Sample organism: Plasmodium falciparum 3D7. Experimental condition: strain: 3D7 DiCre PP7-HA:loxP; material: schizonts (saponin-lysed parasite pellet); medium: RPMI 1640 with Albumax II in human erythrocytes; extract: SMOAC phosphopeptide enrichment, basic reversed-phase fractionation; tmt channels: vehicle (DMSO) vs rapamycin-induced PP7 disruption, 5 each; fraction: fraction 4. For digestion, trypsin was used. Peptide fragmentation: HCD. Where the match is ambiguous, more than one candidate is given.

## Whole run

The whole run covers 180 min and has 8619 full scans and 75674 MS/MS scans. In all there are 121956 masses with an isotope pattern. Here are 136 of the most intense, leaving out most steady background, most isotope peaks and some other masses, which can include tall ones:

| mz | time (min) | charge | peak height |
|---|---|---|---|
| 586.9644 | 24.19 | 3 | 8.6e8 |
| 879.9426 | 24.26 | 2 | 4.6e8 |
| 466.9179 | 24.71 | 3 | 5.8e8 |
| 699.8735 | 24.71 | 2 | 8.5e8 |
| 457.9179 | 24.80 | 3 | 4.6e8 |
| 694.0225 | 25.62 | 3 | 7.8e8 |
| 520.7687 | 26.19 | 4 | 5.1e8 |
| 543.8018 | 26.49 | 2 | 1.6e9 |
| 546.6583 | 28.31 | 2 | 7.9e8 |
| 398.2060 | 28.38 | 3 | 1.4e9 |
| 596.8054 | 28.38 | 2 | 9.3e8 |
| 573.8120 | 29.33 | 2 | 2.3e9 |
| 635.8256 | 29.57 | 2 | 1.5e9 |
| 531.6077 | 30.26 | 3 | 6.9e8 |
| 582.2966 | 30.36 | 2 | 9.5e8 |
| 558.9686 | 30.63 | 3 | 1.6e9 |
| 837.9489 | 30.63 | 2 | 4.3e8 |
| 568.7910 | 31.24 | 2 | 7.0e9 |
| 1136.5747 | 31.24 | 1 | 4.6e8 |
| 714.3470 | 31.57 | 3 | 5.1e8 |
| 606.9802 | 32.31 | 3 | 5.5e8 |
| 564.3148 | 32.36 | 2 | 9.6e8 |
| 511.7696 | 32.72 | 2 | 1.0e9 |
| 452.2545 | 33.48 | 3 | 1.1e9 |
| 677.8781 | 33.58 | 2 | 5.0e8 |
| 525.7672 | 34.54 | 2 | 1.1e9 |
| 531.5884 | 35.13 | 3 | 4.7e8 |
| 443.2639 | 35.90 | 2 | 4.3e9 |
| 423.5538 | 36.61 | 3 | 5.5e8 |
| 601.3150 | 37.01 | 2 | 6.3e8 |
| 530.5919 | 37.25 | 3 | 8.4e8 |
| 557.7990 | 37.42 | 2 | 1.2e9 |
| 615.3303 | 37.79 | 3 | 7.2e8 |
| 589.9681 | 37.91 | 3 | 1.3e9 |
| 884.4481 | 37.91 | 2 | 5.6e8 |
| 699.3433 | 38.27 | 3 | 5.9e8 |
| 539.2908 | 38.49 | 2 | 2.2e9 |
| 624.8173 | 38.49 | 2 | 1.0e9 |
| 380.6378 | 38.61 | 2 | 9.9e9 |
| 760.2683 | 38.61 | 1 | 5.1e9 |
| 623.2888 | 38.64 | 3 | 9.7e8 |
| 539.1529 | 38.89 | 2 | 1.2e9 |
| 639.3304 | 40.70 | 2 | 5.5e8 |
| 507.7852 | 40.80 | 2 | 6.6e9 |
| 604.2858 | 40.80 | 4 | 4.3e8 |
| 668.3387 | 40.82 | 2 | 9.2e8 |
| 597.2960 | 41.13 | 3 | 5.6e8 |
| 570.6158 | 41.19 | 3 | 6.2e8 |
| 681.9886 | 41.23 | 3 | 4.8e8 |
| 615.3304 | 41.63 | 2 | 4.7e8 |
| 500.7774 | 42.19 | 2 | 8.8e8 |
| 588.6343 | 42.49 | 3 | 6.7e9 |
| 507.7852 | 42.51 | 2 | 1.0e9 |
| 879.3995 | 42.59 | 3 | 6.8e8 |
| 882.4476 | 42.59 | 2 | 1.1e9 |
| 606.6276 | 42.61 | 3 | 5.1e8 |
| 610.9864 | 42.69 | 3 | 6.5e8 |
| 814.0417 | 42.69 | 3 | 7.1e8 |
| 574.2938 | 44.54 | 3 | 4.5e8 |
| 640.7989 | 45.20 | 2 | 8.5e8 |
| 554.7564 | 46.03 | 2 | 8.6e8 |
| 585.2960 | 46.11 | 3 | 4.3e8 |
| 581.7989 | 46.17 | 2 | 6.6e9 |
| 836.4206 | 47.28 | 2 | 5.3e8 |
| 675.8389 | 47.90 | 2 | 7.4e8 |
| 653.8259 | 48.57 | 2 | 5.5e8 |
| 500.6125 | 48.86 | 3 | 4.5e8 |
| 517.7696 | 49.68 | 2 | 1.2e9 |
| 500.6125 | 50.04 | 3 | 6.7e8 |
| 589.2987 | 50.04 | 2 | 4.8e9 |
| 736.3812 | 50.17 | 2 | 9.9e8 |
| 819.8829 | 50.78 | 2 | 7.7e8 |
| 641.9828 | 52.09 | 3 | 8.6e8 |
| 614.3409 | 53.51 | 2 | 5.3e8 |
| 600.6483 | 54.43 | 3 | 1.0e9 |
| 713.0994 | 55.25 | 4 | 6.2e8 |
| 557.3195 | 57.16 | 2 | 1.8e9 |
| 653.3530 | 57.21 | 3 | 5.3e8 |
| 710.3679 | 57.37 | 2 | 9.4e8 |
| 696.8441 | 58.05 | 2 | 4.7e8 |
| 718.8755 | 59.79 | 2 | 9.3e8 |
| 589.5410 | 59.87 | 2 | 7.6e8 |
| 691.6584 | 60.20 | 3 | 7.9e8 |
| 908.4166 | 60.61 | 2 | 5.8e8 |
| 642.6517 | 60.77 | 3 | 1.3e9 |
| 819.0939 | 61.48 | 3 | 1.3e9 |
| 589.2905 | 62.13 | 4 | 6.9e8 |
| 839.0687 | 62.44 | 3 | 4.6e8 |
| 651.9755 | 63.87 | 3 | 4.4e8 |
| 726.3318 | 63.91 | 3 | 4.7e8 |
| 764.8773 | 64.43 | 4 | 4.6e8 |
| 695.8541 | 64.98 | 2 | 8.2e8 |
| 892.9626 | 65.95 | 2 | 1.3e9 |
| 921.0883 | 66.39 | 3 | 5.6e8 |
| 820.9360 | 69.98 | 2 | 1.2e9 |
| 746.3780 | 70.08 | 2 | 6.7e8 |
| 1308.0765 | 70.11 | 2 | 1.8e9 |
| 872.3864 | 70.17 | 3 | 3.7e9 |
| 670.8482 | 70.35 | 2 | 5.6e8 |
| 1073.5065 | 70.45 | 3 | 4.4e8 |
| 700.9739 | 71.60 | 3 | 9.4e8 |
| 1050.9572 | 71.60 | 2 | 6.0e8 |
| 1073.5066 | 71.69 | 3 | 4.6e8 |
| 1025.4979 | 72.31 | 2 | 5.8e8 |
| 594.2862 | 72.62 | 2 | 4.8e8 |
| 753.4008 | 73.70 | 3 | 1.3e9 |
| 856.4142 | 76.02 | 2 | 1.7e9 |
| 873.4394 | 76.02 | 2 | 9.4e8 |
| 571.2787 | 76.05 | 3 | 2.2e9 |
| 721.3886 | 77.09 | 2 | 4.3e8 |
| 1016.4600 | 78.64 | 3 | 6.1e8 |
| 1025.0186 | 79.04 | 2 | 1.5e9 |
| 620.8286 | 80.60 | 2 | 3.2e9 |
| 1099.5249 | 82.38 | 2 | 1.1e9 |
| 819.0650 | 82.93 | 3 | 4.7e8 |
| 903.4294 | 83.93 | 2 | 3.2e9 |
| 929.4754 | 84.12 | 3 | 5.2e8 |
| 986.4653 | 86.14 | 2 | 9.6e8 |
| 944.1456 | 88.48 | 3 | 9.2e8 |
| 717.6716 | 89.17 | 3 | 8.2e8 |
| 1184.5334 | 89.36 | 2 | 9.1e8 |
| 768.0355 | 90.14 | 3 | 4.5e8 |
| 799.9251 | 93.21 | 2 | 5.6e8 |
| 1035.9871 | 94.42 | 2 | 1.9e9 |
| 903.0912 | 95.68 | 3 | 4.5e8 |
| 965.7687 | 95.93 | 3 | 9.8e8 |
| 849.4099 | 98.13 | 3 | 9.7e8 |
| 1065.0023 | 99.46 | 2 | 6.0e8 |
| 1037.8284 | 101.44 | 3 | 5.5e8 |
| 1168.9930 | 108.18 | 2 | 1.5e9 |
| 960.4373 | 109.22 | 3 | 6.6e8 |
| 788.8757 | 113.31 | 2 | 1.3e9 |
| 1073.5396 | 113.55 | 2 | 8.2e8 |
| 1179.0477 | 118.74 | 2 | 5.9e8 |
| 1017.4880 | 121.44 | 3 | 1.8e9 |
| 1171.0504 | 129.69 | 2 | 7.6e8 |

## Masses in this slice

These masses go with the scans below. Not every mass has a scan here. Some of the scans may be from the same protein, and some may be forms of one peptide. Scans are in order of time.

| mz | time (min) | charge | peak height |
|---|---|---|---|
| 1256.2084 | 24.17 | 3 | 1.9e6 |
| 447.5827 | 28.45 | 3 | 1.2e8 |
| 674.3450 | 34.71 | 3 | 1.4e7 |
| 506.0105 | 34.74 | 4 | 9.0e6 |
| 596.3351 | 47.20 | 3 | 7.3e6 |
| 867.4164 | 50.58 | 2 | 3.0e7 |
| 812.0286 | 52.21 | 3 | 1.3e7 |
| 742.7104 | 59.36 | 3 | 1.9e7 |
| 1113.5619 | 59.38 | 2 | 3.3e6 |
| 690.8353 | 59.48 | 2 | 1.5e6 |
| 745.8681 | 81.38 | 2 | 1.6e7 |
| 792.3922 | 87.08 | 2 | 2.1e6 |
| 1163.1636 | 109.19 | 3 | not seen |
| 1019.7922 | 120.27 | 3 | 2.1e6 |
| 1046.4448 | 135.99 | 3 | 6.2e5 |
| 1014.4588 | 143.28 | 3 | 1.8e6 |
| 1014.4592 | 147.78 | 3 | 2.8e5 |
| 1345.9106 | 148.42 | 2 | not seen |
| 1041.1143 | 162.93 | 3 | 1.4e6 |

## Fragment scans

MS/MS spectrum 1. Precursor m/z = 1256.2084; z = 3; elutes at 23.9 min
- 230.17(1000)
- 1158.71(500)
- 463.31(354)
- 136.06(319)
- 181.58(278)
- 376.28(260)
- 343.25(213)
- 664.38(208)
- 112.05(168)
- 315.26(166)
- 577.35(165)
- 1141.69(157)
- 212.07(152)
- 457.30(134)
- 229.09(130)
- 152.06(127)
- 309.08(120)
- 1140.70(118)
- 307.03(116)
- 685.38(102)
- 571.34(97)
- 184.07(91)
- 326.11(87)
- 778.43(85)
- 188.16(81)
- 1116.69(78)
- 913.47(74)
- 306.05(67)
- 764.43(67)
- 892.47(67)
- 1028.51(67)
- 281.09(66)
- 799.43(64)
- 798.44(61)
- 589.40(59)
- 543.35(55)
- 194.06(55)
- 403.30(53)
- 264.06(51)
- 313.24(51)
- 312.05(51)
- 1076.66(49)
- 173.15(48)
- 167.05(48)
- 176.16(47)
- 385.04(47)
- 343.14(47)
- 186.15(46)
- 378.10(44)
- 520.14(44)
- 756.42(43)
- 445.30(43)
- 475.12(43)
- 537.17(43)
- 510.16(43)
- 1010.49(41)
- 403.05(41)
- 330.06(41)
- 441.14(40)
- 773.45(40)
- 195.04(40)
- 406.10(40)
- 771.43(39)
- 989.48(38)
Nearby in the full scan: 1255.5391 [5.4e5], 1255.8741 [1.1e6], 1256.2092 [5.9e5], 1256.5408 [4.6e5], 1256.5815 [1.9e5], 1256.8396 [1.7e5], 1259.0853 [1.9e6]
Identified fragments: none made
Candidates, best first: none found

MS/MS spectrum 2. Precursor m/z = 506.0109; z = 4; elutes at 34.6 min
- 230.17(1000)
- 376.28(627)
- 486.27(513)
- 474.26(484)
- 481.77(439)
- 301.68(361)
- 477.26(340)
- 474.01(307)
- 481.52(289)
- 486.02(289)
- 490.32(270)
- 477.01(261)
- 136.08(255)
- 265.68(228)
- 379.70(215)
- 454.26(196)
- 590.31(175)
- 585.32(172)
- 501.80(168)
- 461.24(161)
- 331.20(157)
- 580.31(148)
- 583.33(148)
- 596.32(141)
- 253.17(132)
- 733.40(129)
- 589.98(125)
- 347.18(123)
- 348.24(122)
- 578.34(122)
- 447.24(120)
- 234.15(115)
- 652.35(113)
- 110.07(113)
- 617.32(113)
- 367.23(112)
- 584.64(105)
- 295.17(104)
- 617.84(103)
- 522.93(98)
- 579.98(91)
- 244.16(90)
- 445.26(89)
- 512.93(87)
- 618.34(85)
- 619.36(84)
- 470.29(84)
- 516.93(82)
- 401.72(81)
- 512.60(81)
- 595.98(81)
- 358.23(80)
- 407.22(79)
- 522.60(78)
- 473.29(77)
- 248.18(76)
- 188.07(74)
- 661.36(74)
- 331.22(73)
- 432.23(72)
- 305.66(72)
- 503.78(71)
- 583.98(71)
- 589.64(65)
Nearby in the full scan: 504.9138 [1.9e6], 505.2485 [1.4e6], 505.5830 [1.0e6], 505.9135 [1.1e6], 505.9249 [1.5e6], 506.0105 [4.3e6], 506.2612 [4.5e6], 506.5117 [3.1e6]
Identified fragments: 136.08 [immonium Y] | 230.17 [whole tag] | 244.16 [b2++] | 301.68 [b3++] | 331.22 [b1+] | 376.28 [y1+] | 379.70 [b5-H3PO4++] | 445.26 [y5++] | 461.24 [b6-H3PO4++] | 470.29 [b2-NH3+] | 473.29 [y2-NH3+] | 481.52 [parent-H3PO4++++] | 481.77 [parent-H3PO4++++ M+1] | 490.32 [y2+] | 501.80 [y6++] | 583.33 [y7++] | 585.32 [b3-NH3+] | 617.84 [y8-H3PO4++] | 619.36 [y3+] | 661.36 [y9-H3PO4++] | 733.40 [y4+]
Candidates, best first: {"[+229.1629]-TRDSS[+79.9663]YIRNENK[+229.1629]": "probable", "[+229.1629]-TRDS[+79.9663]SYIRNENK[+229.1629]": "unlikely"}
The site of the modification is ambiguous.

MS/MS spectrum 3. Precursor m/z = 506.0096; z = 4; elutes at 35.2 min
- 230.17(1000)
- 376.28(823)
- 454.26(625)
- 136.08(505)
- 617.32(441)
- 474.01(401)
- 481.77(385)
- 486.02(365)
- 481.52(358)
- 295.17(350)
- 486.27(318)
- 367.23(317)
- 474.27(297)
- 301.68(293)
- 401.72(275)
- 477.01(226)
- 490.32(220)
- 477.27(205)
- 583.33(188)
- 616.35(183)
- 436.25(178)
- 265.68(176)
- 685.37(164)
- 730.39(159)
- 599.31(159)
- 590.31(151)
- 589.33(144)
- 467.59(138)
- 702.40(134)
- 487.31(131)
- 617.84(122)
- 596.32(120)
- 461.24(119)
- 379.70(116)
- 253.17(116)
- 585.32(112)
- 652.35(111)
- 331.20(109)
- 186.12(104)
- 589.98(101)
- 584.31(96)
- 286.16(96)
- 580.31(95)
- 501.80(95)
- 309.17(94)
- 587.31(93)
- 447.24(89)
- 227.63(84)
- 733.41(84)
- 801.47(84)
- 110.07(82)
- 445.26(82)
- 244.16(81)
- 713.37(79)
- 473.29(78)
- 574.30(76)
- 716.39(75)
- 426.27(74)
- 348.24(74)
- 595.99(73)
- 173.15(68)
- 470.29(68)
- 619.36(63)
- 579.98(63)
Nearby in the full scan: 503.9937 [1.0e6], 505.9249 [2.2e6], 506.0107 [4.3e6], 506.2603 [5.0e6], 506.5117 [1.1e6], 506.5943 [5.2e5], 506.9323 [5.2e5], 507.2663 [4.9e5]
The same precursor as scan 2. Recurring here: scan 2's b3++, y1+, y2+, y3+, y4+, y5++, y6++ and y7++.
Identified fragments: 136.08 [immonium Y] | 230.17 [whole tag] | 244.16 [b2++] | 301.68 [b3++] | 376.28 [y1+] | 379.70 [b5-H3PO4++] | 436.25 [y5-H2O++] | 445.26 [y5++] | 461.24 [b6-H3PO4++] | 470.29 [b2-NH3+] | 473.29 [y2-NH3+] | 481.52 [parent-H3PO4++++] | 481.77 [parent-H3PO4++++ M+1] | 490.32 [y2+] | 501.80 [y6++] | 583.33 [y7++] | 585.32 [b3-NH3+] | 617.84 [y8-H3PO4++] | 619.36 [y3+] | 733.41 [y4+]
Candidates, best first: {"[+229.1629]-TRDSS[+79.9663]YIRNENK[+229.1629]": "likely", "[+229.1629]-TRDS[+79.9663]SYIRNENK[+229.1629]": "unlikely"}
The site of the modification is ambiguous.

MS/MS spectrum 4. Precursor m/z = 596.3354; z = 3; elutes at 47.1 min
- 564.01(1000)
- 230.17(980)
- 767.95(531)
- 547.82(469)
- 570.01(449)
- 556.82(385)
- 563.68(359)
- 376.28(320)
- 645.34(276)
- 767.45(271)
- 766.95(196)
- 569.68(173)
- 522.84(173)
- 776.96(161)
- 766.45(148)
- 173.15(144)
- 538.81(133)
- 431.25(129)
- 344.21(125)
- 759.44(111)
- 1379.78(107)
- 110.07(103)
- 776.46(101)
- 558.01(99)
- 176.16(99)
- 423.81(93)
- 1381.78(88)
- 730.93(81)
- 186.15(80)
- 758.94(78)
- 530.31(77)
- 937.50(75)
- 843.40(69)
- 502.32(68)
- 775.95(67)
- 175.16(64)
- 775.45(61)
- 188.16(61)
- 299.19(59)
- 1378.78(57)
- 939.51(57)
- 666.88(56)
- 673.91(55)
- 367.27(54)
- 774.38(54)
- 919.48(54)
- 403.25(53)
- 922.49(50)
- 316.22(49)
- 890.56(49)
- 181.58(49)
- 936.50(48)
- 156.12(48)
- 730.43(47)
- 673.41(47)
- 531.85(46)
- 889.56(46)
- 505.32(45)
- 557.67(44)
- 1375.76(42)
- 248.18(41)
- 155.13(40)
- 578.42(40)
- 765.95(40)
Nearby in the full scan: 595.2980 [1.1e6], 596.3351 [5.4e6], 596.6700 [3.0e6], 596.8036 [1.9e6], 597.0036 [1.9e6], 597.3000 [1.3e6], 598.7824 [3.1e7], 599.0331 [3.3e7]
Identified fragments: 230.17 [whole tag] | 316.22 [a1+] | 344.21 [b1+] | 367.27 [y2++] | 376.28 [y1+] | 403.25 [a2+] | 423.81 [y3++] | 431.25 [b2+] | 502.32 [a3+] | 522.84 [y5-H3PO4++] | 530.31 [b3+] | 563.68 [parent-H3PO4+++] | 645.34 [b4+] | 673.41 [y8-H3PO4++] | 673.91 [y8-H3PO4++ M+1] | 774.38 [b5+] | 843.40 [b6-H3PO4+]
Candidates, best first: {"[+229.1629]-NSVDES[+79.9663]IK[+229.1629]K[+229.1629]": "confident"}

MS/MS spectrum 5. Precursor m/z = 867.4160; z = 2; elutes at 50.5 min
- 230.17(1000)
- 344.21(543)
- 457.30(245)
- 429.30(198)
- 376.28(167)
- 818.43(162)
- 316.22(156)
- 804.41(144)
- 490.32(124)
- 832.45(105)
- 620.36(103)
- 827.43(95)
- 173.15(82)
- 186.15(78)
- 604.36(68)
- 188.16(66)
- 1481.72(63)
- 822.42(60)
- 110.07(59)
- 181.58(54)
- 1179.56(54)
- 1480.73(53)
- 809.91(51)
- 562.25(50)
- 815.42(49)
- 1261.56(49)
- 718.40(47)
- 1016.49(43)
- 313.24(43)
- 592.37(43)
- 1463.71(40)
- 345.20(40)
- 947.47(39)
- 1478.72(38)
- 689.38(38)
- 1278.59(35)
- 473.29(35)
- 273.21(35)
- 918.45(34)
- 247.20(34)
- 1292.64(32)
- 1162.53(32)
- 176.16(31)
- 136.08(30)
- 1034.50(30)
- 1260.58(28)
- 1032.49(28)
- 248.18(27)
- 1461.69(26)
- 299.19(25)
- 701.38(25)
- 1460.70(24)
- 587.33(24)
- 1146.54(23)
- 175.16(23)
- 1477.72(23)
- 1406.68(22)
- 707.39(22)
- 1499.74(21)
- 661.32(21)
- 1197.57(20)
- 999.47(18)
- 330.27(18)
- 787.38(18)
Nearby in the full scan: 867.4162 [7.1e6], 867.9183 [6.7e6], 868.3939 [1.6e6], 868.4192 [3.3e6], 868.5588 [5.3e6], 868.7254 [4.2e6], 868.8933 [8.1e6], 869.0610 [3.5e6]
Identified fragments: 136.08 [immonium Y] | 230.17 [whole tag] | 316.22 [a1+] | 344.21 [b1+] | 376.28 [y1+] | 429.30 [a2+] | 457.30 [b2+] | 473.29 [y2-NH3+] | 490.32 [y2+] | 587.33 [y3-NH3+] | 592.37 [a3+] | 604.36 [y3+] | 620.36 [b3+] | 689.38 [b4-H3PO4+] | 701.38 [y4-NH3+] | 718.40 [y4+] | 804.41 [b5-H3PO4+] | 815.42 [y5-NH3+] | 818.43 [parent-H3PO4++] | 832.45 [y5+] | 918.45 [b6-H3PO4+] | 947.47 [y6+] | 1016.49 [y7-H3PO4+] | 1032.49 [b7-H3PO4+] | 1146.54 [b8-H3PO4+] | 1179.56 [y8-H3PO4+] | 1260.58 [b9-H3PO4+] | 1292.64 [y9-H3PO4+]
Candidates, best first: {"[+229.1629]-NLYS[+79.9663]DNNNNK[+229.1629]": "confident"}

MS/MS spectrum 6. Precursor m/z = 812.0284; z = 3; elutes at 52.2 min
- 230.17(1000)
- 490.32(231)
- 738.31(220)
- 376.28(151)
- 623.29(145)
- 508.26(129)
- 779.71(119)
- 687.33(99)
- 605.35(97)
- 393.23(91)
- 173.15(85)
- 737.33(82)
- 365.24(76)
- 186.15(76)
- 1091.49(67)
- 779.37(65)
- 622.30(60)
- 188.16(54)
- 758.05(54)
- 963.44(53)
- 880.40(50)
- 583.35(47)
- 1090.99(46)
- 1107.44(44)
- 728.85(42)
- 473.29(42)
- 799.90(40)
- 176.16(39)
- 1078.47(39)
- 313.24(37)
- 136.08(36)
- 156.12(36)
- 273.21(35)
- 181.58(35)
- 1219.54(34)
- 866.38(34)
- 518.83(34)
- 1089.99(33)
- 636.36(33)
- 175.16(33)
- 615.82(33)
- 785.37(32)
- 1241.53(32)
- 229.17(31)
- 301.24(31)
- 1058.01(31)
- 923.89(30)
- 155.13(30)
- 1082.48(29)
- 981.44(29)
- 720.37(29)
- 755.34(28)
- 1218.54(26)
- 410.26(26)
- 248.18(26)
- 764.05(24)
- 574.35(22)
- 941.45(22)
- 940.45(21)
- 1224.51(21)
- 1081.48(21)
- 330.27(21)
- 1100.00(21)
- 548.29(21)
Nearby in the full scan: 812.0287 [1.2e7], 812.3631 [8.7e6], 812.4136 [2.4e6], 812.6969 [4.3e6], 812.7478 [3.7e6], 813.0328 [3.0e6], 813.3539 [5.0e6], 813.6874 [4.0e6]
Identified fragments: 136.08 [immonium Y] | 230.17 [whole tag] | 365.24 [a1+] | 376.28 [y1+] | 393.23 [b1+] | 473.29 [y2-NH3+] | 490.32 [y2+] | 508.26 [b2+] | 548.29 [b5++] | 605.35 [y3+] | 623.29 [b3+] | 636.36 [internal DK[+229.1629]Y] | 687.33 [b7++] | 720.37 [y4+] | 728.85 [b8-H3PO4++] | 738.31 [b4+] | 779.37 [parent-H3PO4+++] | 779.71 [parent-H3PO4+++ M+1] | 799.90 [y9-H3PO4++] | 866.38 [b10-H3PO4++] | 880.40 [y5+] | 923.89 [b11-H3PO4++] | 963.44 [y6-H3PO4+] | 1078.47 [y7-H3PO4+] | 1241.53 [y8-H3PO4+]
Candidates, best first: {"[+229.1629]-YDDDK[+229.1629]YDT[+79.9663]C[+57.0215]DDNK[+229.1629]": "confident"}

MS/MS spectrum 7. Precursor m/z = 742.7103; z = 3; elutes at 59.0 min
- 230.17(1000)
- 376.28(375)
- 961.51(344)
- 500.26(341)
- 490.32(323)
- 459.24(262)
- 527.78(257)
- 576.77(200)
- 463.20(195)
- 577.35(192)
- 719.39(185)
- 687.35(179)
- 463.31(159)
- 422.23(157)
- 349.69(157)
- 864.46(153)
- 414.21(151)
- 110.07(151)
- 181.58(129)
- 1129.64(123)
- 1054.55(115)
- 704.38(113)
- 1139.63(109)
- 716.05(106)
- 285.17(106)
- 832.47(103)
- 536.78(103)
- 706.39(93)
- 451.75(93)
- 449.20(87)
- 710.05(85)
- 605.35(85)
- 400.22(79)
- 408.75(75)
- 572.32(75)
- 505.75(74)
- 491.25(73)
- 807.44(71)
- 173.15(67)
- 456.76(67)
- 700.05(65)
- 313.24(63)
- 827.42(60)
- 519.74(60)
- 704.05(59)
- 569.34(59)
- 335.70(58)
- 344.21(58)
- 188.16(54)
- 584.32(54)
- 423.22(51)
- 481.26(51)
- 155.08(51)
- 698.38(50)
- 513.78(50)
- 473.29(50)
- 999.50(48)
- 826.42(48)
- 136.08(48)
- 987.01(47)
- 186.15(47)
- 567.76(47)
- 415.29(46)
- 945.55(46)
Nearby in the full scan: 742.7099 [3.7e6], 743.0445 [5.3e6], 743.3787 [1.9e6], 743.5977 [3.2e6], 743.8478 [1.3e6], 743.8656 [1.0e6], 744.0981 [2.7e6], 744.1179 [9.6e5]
Identified fragments: 230.17 [whole tag] | 285.17 [b3-H3PO4++] | 349.69 [b4-H3PO4++] | 376.28 [y1+] | 414.21 [b5-H3PO4++] | 463.20 [b5++] | 463.31 [y2+] | 481.26 [y7++] | 519.74 [b6++] | 527.78 [b7-H3PO4++] | 567.76 [b7-H2O++] | 569.34 [b3-H3PO4+] | 576.77 [b7++] | 577.35 [y3+] | 584.32 [b8-H3PO4++] | 698.38 [b4-H3PO4+] | 706.39 [y4+] | 710.05 [parent-H3PO4+++] | 807.44 [y5+] | 827.42 [b5-H3PO4+] | 864.46 [y6+] | 961.51 [y7+] | 1054.55 [b7-H3PO4+]
Candidates, best first: {"[+229.1629]-RNS[+79.9663]EEINLPGTENSK[+229.1629]": "confident"}

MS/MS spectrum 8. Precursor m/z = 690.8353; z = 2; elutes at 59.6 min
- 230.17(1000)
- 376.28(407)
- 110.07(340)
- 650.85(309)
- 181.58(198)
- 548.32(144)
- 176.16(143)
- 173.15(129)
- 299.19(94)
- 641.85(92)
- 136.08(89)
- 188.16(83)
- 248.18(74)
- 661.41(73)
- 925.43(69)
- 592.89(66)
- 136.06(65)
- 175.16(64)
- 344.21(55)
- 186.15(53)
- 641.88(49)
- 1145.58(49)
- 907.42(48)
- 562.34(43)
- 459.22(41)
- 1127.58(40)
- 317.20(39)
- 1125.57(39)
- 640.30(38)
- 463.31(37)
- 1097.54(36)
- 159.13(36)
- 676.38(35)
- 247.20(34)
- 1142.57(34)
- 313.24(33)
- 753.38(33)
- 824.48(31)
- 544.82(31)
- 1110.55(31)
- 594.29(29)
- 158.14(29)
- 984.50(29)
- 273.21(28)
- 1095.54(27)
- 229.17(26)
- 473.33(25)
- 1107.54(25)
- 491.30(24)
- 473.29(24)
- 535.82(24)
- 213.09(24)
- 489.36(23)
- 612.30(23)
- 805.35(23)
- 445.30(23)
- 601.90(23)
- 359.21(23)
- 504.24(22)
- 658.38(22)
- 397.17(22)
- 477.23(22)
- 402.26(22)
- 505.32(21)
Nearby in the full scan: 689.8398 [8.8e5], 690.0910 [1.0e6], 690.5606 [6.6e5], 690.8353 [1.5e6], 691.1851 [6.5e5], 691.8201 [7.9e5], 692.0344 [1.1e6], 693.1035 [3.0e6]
Identified fragments: 136.08 [immonium Y] | 230.17 [whole tag] | 376.28 [y1+] | 397.17 [b1+] | 459.22 [b2-H3PO4+] | 473.29 [y2-H2O+] | 491.30 [y2+] | 548.32 [y3+] | 641.85 [parent-H3PO4++] | 661.41 [y4+] | 824.48 [y5+] | 907.42 [b6-H3PO4+] | 984.50 [y6+]
Candidates, best first: {"[+229.1629]-S[+79.9663]C[+57.0215]YIGDK[+229.1629]": "confident"}

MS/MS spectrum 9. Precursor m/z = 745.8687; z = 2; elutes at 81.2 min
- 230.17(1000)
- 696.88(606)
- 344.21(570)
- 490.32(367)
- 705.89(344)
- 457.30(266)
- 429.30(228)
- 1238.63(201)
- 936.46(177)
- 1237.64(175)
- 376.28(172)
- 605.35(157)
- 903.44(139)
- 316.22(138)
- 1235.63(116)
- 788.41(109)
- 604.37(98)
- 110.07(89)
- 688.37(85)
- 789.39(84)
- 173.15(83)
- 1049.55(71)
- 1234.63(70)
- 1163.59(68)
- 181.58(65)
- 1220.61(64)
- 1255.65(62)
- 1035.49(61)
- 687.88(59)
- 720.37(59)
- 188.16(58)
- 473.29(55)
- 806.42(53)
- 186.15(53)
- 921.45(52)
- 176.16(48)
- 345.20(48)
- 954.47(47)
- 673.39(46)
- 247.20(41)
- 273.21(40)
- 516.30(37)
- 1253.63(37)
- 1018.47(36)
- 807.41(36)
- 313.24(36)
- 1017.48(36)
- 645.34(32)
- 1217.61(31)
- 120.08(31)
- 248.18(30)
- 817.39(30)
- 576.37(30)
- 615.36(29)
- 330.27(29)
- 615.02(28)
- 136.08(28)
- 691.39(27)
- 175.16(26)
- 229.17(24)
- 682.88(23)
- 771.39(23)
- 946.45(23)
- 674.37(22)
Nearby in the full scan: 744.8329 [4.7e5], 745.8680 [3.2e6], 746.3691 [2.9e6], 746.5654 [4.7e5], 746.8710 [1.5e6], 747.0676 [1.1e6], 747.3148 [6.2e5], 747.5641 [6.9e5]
Identified fragments: 120.08 [immonium F] | 230.17 [whole tag] | 316.22 [a1+] | 344.21 [b1+] | 376.28 [y1+] | 429.30 [a2+] | 457.30 [b2+] | 473.29 [y2-NH3+] | 490.32 [y2+] | 576.37 [a3+] | 604.37 [b3+] | 605.35 [y3+] | 673.39 [b4-H3PO4+] | 696.88 [parent-H3PO4++] | 720.37 [y4+] | 788.41 [b5-H3PO4+] | 789.39 [y5-H3PO4+] | 903.44 [b6-H3PO4+] | 936.46 [y6-H3PO4+] | 1017.48 [b7-H3PO4+] | 1049.55 [y7-H3PO4+]
Candidates, best first: {"[+229.1629]-NIFS[+79.9663]DDNK[+229.1629]": "confident"}

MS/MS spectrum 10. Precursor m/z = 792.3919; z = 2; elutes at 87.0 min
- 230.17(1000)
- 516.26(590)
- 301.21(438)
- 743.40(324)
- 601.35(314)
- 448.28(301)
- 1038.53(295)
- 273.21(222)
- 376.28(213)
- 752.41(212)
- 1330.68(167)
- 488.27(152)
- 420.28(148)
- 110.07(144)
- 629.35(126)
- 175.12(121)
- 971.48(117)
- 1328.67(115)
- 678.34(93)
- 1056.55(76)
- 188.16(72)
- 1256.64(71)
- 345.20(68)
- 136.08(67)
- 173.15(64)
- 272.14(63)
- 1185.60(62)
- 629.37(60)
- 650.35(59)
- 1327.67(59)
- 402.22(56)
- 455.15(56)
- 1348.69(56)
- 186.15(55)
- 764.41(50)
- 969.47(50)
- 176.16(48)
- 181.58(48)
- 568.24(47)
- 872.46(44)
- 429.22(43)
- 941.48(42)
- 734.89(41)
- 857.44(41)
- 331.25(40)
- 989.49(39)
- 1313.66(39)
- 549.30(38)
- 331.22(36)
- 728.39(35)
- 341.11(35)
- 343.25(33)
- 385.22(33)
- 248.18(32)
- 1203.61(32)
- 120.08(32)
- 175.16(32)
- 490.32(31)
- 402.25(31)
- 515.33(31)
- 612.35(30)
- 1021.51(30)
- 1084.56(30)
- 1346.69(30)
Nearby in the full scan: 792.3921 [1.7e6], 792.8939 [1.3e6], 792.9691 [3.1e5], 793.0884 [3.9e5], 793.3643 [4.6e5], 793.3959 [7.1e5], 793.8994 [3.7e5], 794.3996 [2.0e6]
Identified fragments: 120.08 [immonium F] | 175.12 [y1+] | 230.17 [whole tag] | 272.14 [y2-NH3+] | 273.21 [a1+] | 301.21 [b1+] | 385.22 [y3-NH3+] | 402.25 [y3+] | 420.28 [a2+] | 448.28 [b2+] | 515.33 [y4+] | 612.35 [y5-NH3+] | 629.37 [y5+] | 728.39 [b5-H3PO4+] | 743.40 [parent-H3PO4++] | 857.44 [b6-H3PO4+] | 872.46 [y7+] | 941.48 [y8-H3PO4+] | 971.48 [b7-H3PO4+] | 1038.53 [y9-H3PO4+] | 1084.56 [b8-H3PO4+] | 1185.60 [y10-H3PO4+]
Candidates, best first: {"[+229.1629]-AFPS[+79.9663]NENILNR": "confident"}

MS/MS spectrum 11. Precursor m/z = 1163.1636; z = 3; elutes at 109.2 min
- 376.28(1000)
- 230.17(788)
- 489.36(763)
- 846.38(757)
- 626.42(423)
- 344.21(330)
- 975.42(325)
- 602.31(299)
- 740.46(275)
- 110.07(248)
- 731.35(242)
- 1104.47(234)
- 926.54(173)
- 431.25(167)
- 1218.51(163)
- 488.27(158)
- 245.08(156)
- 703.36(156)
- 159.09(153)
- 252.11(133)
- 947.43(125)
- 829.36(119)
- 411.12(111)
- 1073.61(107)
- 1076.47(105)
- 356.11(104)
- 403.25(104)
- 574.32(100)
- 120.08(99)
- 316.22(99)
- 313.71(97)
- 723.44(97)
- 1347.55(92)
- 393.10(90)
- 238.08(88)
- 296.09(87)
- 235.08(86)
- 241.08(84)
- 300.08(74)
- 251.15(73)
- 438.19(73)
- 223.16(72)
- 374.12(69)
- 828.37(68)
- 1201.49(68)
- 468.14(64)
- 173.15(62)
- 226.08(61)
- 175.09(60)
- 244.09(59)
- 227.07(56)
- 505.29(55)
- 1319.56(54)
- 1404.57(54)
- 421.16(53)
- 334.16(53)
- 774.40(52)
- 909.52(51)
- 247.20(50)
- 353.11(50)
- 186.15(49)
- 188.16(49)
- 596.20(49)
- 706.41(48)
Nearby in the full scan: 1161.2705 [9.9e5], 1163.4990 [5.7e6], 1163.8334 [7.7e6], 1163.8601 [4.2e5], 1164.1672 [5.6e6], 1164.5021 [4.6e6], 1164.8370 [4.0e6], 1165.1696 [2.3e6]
Identified fragments: none made
Candidates, best first: unknown

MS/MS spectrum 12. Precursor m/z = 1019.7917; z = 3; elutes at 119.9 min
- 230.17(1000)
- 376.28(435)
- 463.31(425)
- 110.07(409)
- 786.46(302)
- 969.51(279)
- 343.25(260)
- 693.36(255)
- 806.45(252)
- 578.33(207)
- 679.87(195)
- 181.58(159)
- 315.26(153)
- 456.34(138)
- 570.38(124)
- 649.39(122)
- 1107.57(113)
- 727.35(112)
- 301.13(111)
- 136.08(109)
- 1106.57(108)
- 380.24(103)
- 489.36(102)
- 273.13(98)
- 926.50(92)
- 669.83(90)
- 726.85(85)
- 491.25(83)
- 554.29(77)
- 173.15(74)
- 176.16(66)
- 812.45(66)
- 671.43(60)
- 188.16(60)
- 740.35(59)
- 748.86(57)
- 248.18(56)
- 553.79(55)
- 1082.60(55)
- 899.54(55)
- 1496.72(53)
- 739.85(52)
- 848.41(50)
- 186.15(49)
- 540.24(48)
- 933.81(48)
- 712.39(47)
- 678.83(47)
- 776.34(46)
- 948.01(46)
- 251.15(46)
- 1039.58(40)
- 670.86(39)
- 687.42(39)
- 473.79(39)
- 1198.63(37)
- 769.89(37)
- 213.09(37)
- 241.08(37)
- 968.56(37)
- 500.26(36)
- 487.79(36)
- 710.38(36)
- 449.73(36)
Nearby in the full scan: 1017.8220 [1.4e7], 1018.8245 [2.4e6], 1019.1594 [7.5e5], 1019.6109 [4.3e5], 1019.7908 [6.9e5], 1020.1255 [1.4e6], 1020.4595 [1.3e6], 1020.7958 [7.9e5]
Identified fragments: 110.07 [immonium H] | 136.08 [immonium Y] | 230.17 [whole tag] | 251.15 [internal IH] | 273.13 [internal HY-CO] | 301.13 [internal HY] | 315.26 [a1+] | 343.25 [b1+] | 376.28 [y1+] | 456.34 [b2+] | 463.31 [y2+] | 553.79 [y7++] | 570.38 [b3+] | 578.33 [y3+] | 671.43 [b4+] | 693.36 [y4+] | 786.46 [b5+] | 806.45 [y5+] | 899.54 [b6+] | 968.56 [b7-H3PO4+] | 969.51 [y6+] | 1082.60 [b8-H3PO4+] | 1106.57 [y7+] | 1107.57 [y7+ M+1]
Candidates, best first: {"[+229.1629]-LLNTDLS[+79.9663]NDS[+79.9663]NDM[+15.9949]IHYIDDSK[+229.1629]": "confident"}

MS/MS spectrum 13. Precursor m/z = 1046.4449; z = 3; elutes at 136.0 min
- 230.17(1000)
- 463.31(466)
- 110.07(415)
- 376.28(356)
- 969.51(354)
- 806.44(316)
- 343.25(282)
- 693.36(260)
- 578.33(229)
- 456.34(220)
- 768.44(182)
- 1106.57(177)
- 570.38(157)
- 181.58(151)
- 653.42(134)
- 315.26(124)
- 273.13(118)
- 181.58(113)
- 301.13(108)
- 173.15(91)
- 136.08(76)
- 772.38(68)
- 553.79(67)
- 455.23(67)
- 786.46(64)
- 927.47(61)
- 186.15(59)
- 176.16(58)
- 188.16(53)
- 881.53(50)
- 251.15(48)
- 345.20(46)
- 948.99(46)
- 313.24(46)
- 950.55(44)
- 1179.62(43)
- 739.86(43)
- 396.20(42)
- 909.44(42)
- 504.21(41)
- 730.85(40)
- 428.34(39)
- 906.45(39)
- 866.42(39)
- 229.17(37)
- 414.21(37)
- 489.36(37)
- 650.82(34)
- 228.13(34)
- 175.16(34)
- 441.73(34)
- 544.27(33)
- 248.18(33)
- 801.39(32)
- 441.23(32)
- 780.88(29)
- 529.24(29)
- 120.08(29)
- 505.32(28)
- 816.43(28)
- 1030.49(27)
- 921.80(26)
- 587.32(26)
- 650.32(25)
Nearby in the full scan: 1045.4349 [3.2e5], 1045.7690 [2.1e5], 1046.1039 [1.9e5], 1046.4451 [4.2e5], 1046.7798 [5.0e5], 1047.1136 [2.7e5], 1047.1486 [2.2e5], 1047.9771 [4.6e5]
Relative to scan 12, the neutral mass is about 79.96 Da heavier. Shared peaks include scan 12's y1+, y2+, y3+, y4+, y5+, y6+, y7+ and y7++. Moved by the same mass: scan 12's b5+ to 866.42.
Identified fragments: 110.07 [immonium H] | 136.08 [immonium Y] | 228.13 [internal LN] | 230.17 [whole tag] | 251.15 [internal IH] | 273.13 [internal HY-CO] | 301.13 [internal HY] | 315.26 [a1+] | 343.25 [b1+] | 376.28 [y1+] | 414.21 [internal IHY] | 428.34 [a2+] | 456.34 [b2+] | 463.31 [y2+] | 529.24 [internal HYID] | 553.79 [y7++] | 570.38 [b3+] | 578.33 [y3+] | 653.42 [b4-H3PO4+] | 693.36 [y4+] | 768.44 [b5-H3PO4+] | 806.44 [y5+] | 866.42 [b5+] | 881.53 [b6-H3PO4+] | 969.51 [y6+] | 1106.57 [y7+]
Candidates, best first: {"[+229.1629]-LLNT[+79.9663]DLS[+79.9663]NDS[+79.9663]NDM[+15.9949]IHYIDDSK[+229.1629]": "probable"}

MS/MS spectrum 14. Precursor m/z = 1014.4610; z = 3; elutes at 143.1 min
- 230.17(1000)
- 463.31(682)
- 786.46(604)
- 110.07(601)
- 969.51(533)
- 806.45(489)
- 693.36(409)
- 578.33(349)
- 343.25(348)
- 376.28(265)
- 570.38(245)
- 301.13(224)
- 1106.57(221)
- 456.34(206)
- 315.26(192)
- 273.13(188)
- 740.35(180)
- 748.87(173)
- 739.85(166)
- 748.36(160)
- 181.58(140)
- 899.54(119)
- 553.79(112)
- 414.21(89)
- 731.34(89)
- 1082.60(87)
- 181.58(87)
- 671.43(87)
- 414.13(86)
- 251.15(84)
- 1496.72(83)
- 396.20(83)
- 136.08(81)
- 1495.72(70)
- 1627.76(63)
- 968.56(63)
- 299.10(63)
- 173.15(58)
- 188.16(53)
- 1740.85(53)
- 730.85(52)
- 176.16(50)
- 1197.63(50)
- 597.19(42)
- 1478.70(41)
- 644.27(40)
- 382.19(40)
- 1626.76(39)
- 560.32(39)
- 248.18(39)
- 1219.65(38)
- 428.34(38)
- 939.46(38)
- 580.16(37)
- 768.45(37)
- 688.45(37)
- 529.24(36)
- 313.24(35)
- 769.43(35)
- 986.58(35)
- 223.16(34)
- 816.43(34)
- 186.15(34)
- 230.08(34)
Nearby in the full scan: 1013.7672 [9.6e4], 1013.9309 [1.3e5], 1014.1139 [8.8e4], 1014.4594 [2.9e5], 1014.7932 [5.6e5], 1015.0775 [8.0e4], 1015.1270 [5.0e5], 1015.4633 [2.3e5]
Against scan 12, the neutral mass is about 15.99 Da lighter. Shared peaks include scan 12's y1+, y2+, y3+, y4+, y5+, y6+, y7+ and y7++.
Identified fragments: 110.07 [immonium H] | 136.08 [immonium Y] | 223.16 [y2-H2O++] | 230.08 [internal ND] | 230.17 [whole tag] | 251.15 [internal IH] | 273.13 [internal HY-CO] | 301.13 [internal HY] | 315.26 [a1+] | 343.25 [b1+] | 376.28 [y1+] | 382.19 [internal MIH] | 414.21 [internal IHY] | 428.34 [a2+] | 456.34 [b2+] | 463.31 [y2+] | 529.24 [internal HYID] | 553.79 [y7++] | 560.32 [y3-H2O+] | 570.38 [b3+] | 578.33 [y3+] | 671.43 [b4+] | 693.36 [y4+] | 768.45 [b5-H2O+] | 769.43 [b5-NH3+] | 786.46 [b5+] | 806.45 [y5+] | 899.54 [b6+] | 968.56 [b7-H3PO4+] | 969.51 [y6+] | 1082.60 [b8-H3PO4+] | 1106.57 [y7+] | 1197.63 [b9-H3PO4+] | 1219.65 [y8+]
Candidates, best first: {"[+229.1629]-LLNTDLS[+79.9663]NDS[+79.9663]NDMIHYIDDSK[+229.1629]": "confident"}

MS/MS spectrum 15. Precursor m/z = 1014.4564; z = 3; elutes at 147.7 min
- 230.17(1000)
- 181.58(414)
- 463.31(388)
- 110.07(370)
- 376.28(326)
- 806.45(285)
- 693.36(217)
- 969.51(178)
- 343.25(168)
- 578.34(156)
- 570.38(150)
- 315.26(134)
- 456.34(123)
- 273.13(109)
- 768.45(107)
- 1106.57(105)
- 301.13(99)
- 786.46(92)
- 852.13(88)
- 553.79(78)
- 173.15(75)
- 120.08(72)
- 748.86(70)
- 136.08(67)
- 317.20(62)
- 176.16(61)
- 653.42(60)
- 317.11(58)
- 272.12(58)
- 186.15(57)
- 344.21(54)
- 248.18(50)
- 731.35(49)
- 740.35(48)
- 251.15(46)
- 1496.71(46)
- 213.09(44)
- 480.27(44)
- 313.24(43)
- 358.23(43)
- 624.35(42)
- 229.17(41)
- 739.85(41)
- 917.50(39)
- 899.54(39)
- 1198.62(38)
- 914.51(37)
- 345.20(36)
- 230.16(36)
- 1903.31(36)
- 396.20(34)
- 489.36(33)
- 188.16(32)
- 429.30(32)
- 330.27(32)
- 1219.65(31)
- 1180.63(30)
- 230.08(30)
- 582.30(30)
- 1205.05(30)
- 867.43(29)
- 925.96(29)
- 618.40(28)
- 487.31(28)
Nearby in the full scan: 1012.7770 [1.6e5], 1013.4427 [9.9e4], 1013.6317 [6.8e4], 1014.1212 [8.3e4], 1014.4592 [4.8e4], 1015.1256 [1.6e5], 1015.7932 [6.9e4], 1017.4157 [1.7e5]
The same precursor as scan 14, but 5 min later. Shared peaks include that scan's y2+, y3+, y4+, y5+, y6+, y7+, y7++ and y8+.
Identified fragments: 110.07 [immonium H] | 136.08 [immonium Y] | 230.08 [internal ND] | 230.17 [whole tag] | 251.15 [internal IH] | 273.13 [internal HY-CO] | 301.13 [internal HY] | 315.26 [a1+] | 343.25 [b1+] | 376.28 [y1+] | 456.34 [b2+] | 463.31 [y2+] | 553.79 [y7++] | 570.38 [b3+] | 578.34 [y3+] | 653.42 [b4-H2O+] | 693.36 [y4+] | 768.45 [b5-H2O+] | 786.46 [b5+] | 806.45 [y5+] | 899.54 [b6+] | 969.51 [y6+] | 1106.57 [y7+] | 1219.65 [y8+]
Candidates, best first: {"[+229.1629]-LLNTDLS[+79.9663]NDS[+79.9663]NDMIHYIDDSK[+229.1629]": "confident"}

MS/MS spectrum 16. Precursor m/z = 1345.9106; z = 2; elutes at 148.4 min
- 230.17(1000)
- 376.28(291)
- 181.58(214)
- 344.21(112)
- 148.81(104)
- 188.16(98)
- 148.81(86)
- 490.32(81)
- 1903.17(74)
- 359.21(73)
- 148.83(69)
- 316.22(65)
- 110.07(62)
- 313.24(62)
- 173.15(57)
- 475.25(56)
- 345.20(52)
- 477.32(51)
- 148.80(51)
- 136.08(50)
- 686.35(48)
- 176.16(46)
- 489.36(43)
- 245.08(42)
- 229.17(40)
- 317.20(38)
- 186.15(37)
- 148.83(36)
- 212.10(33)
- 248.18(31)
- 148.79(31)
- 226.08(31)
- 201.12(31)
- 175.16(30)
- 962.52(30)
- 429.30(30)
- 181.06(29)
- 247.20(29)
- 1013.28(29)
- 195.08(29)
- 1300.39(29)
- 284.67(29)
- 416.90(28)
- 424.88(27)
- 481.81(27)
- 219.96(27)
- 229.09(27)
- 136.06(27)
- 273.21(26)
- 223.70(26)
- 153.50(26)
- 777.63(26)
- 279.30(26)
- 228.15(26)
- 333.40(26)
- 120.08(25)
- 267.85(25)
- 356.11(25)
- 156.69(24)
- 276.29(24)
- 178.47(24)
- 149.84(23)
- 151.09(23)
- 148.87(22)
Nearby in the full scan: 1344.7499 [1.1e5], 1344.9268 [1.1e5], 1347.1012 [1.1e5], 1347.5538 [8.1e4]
Identified fragments: none made
Candidates, best first: no peptide assigned

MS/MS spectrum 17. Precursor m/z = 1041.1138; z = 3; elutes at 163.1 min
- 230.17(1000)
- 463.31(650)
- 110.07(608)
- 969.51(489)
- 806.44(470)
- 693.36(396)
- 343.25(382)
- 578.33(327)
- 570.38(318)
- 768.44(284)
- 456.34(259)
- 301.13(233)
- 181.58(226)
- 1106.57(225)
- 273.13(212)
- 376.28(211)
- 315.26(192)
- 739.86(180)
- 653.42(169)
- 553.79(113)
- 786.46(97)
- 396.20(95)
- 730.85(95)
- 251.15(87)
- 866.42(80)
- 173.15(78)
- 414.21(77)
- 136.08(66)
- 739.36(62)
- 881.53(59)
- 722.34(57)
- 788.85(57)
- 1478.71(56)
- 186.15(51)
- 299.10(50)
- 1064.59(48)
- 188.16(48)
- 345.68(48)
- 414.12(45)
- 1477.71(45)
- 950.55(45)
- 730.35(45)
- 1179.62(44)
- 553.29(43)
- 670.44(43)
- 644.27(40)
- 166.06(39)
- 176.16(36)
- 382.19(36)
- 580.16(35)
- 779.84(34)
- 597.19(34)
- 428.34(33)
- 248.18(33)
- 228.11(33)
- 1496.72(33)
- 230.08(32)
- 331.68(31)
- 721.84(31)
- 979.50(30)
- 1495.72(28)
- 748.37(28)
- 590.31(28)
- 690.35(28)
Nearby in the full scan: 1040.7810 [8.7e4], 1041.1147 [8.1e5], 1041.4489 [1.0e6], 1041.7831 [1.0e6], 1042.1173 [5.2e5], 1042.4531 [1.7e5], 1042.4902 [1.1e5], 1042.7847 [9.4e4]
Against scan 14, the neutral mass is about 79.96 Da heavier. Recurring here: that scan's y1+, y2+, y3+, y4+, y5+, y6+, y7+ and y7++. Shifted by that mass: scan 14's b5+ to 866.42, b6+ to 979.50.
Identified fragments: 110.07 [immonium H] | 136.08 [immonium Y] | 230.08 [internal ND] | 230.17 [whole tag] | 251.15 [internal IH] | 273.13 [internal HY-CO] | 301.13 [internal HY] | 315.26 [a1+] | 343.25 [b1+] | 376.28 [y1+] | 382.19 [internal MIH] | 414.21 [internal IHY] | 428.34 [a2+] | 456.34 [b2+] | 463.31 [y2+] | 553.79 [y7++] | 570.38 [b3+] | 578.33 [y3+] | 653.42 [b4-H3PO4+] | 693.36 [y4+] | 768.44 [b5-H3PO4+] | 806.44 [y5+] | 866.42 [b5+] | 881.53 [b6-H3PO4+] | 969.51 [y6+] | 979.50 [b6+] | 1106.57 [y7+]
Candidates, best first: {"[+229.1629]-LLNT[+79.9663]DLS[+79.9663]NDS[+79.9663]NDMIHYIDDSK[+229.1629]": "confident"}

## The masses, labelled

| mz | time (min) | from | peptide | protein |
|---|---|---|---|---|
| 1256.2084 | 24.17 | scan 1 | no label | - |
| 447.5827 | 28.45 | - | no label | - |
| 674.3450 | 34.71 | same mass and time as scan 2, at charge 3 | [+229.1629]-TRDSS[+79.9663]YIRNENK[+229.1629] (site uncertain) | Cyclin-dependent kinases regulatory subunit (Q8I283) |
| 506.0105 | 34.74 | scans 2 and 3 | [+229.1629]-TRDSS[+79.9663]YIRNENK[+229.1629] (site uncertain) | Cyclin-dependent kinases regulatory subunit (Q8I283) |
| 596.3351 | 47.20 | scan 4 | [+229.1629]-NSVDES[+79.9663]IK[+229.1629]K[+229.1629] | Cyclin-dependent kinases regulatory subunit (Q8I283) |
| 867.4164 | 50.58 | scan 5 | [+229.1629]-NLYS[+79.9663]DNNNNK[+229.1629] | phosphatidylinositol 3-kinase (Q8I3V5) |
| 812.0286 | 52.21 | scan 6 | [+229.1629]-YDDDK[+229.1629]YDT[+79.9663]C[+57.0215]DDNK[+229.1629] | phosphatidylinositol 3-kinase (Q8I3V5) |
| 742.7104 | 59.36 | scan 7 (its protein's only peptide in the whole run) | [+229.1629]-RNS[+79.9663]EEINLPGTENSK[+229.1629] | RING-type E3 ubiquitin transferase (O97260) (rests on one peptide) |
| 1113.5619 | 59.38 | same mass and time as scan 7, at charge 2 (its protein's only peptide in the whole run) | [+229.1629]-RNS[+79.9663]EEINLPGTENSK[+229.1629] | RING-type E3 ubiquitin transferase (O97260) (rests on one peptide) |
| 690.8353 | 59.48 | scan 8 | [+229.1629]-S[+79.9663]C[+57.0215]YIGDK[+229.1629] | Cyclin-dependent kinases regulatory subunit (Q8I283) |
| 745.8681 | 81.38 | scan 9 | [+229.1629]-NIFS[+79.9663]DDNK[+229.1629] | phosphatidylinositol 3-kinase (Q8I3V5) |
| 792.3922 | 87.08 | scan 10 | [+229.1629]-AFPS[+79.9663]NENILNR | phosphatidylinositol 3-kinase (Q8I3V5) |
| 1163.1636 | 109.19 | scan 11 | no label | - |
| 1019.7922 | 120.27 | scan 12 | [+229.1629]-LLNTDLS[+79.9663]NDS[+79.9663]NDM[+15.9949]IHYIDDSK[+229.1629] | phosphatidylinositol 3-kinase (Q8I3V5) |
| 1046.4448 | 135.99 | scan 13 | [+229.1629]-LLNT[+79.9663]DLS[+79.9663]NDS[+79.9663]NDM[+15.9949]IHYIDDSK[+229.1629] | phosphatidylinositol 3-kinase (Q8I3V5) |
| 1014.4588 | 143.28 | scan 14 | [+229.1629]-LLNTDLS[+79.9663]NDS[+79.9663]NDMIHYIDDSK[+229.1629] | phosphatidylinositol 3-kinase (Q8I3V5) |
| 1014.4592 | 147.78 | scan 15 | [+229.1629]-LLNTDLS[+79.9663]NDS[+79.9663]NDMIHYIDDSK[+229.1629] | phosphatidylinositol 3-kinase (Q8I3V5) |
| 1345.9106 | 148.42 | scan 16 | no label | - |
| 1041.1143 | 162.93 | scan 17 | [+229.1629]-LLNT[+79.9663]DLS[+79.9663]NDS[+79.9663]NDMIHYIDDSK[+229.1629] | phosphatidylinositol 3-kinase (Q8I3V5) |

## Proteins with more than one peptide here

- Scans 2, 3, 4 and 8: 3 peptides of Cyclin-dependent kinases regulatory subunit (PF3D7_0105800, Q8I283). These scans cover residues 108-116 and 132-150 of its 832 residues.
- Scans 5, 6, 9, 10, 12, 13, 14, 15 and 17: 5 peptides of phosphatidylinositol 3-kinase (PF3D7_0515300, Q8I3V5). These scans cover residues 247-259, 1449-1466, 1536-1556 and 1746-1756 of its 2133 residues.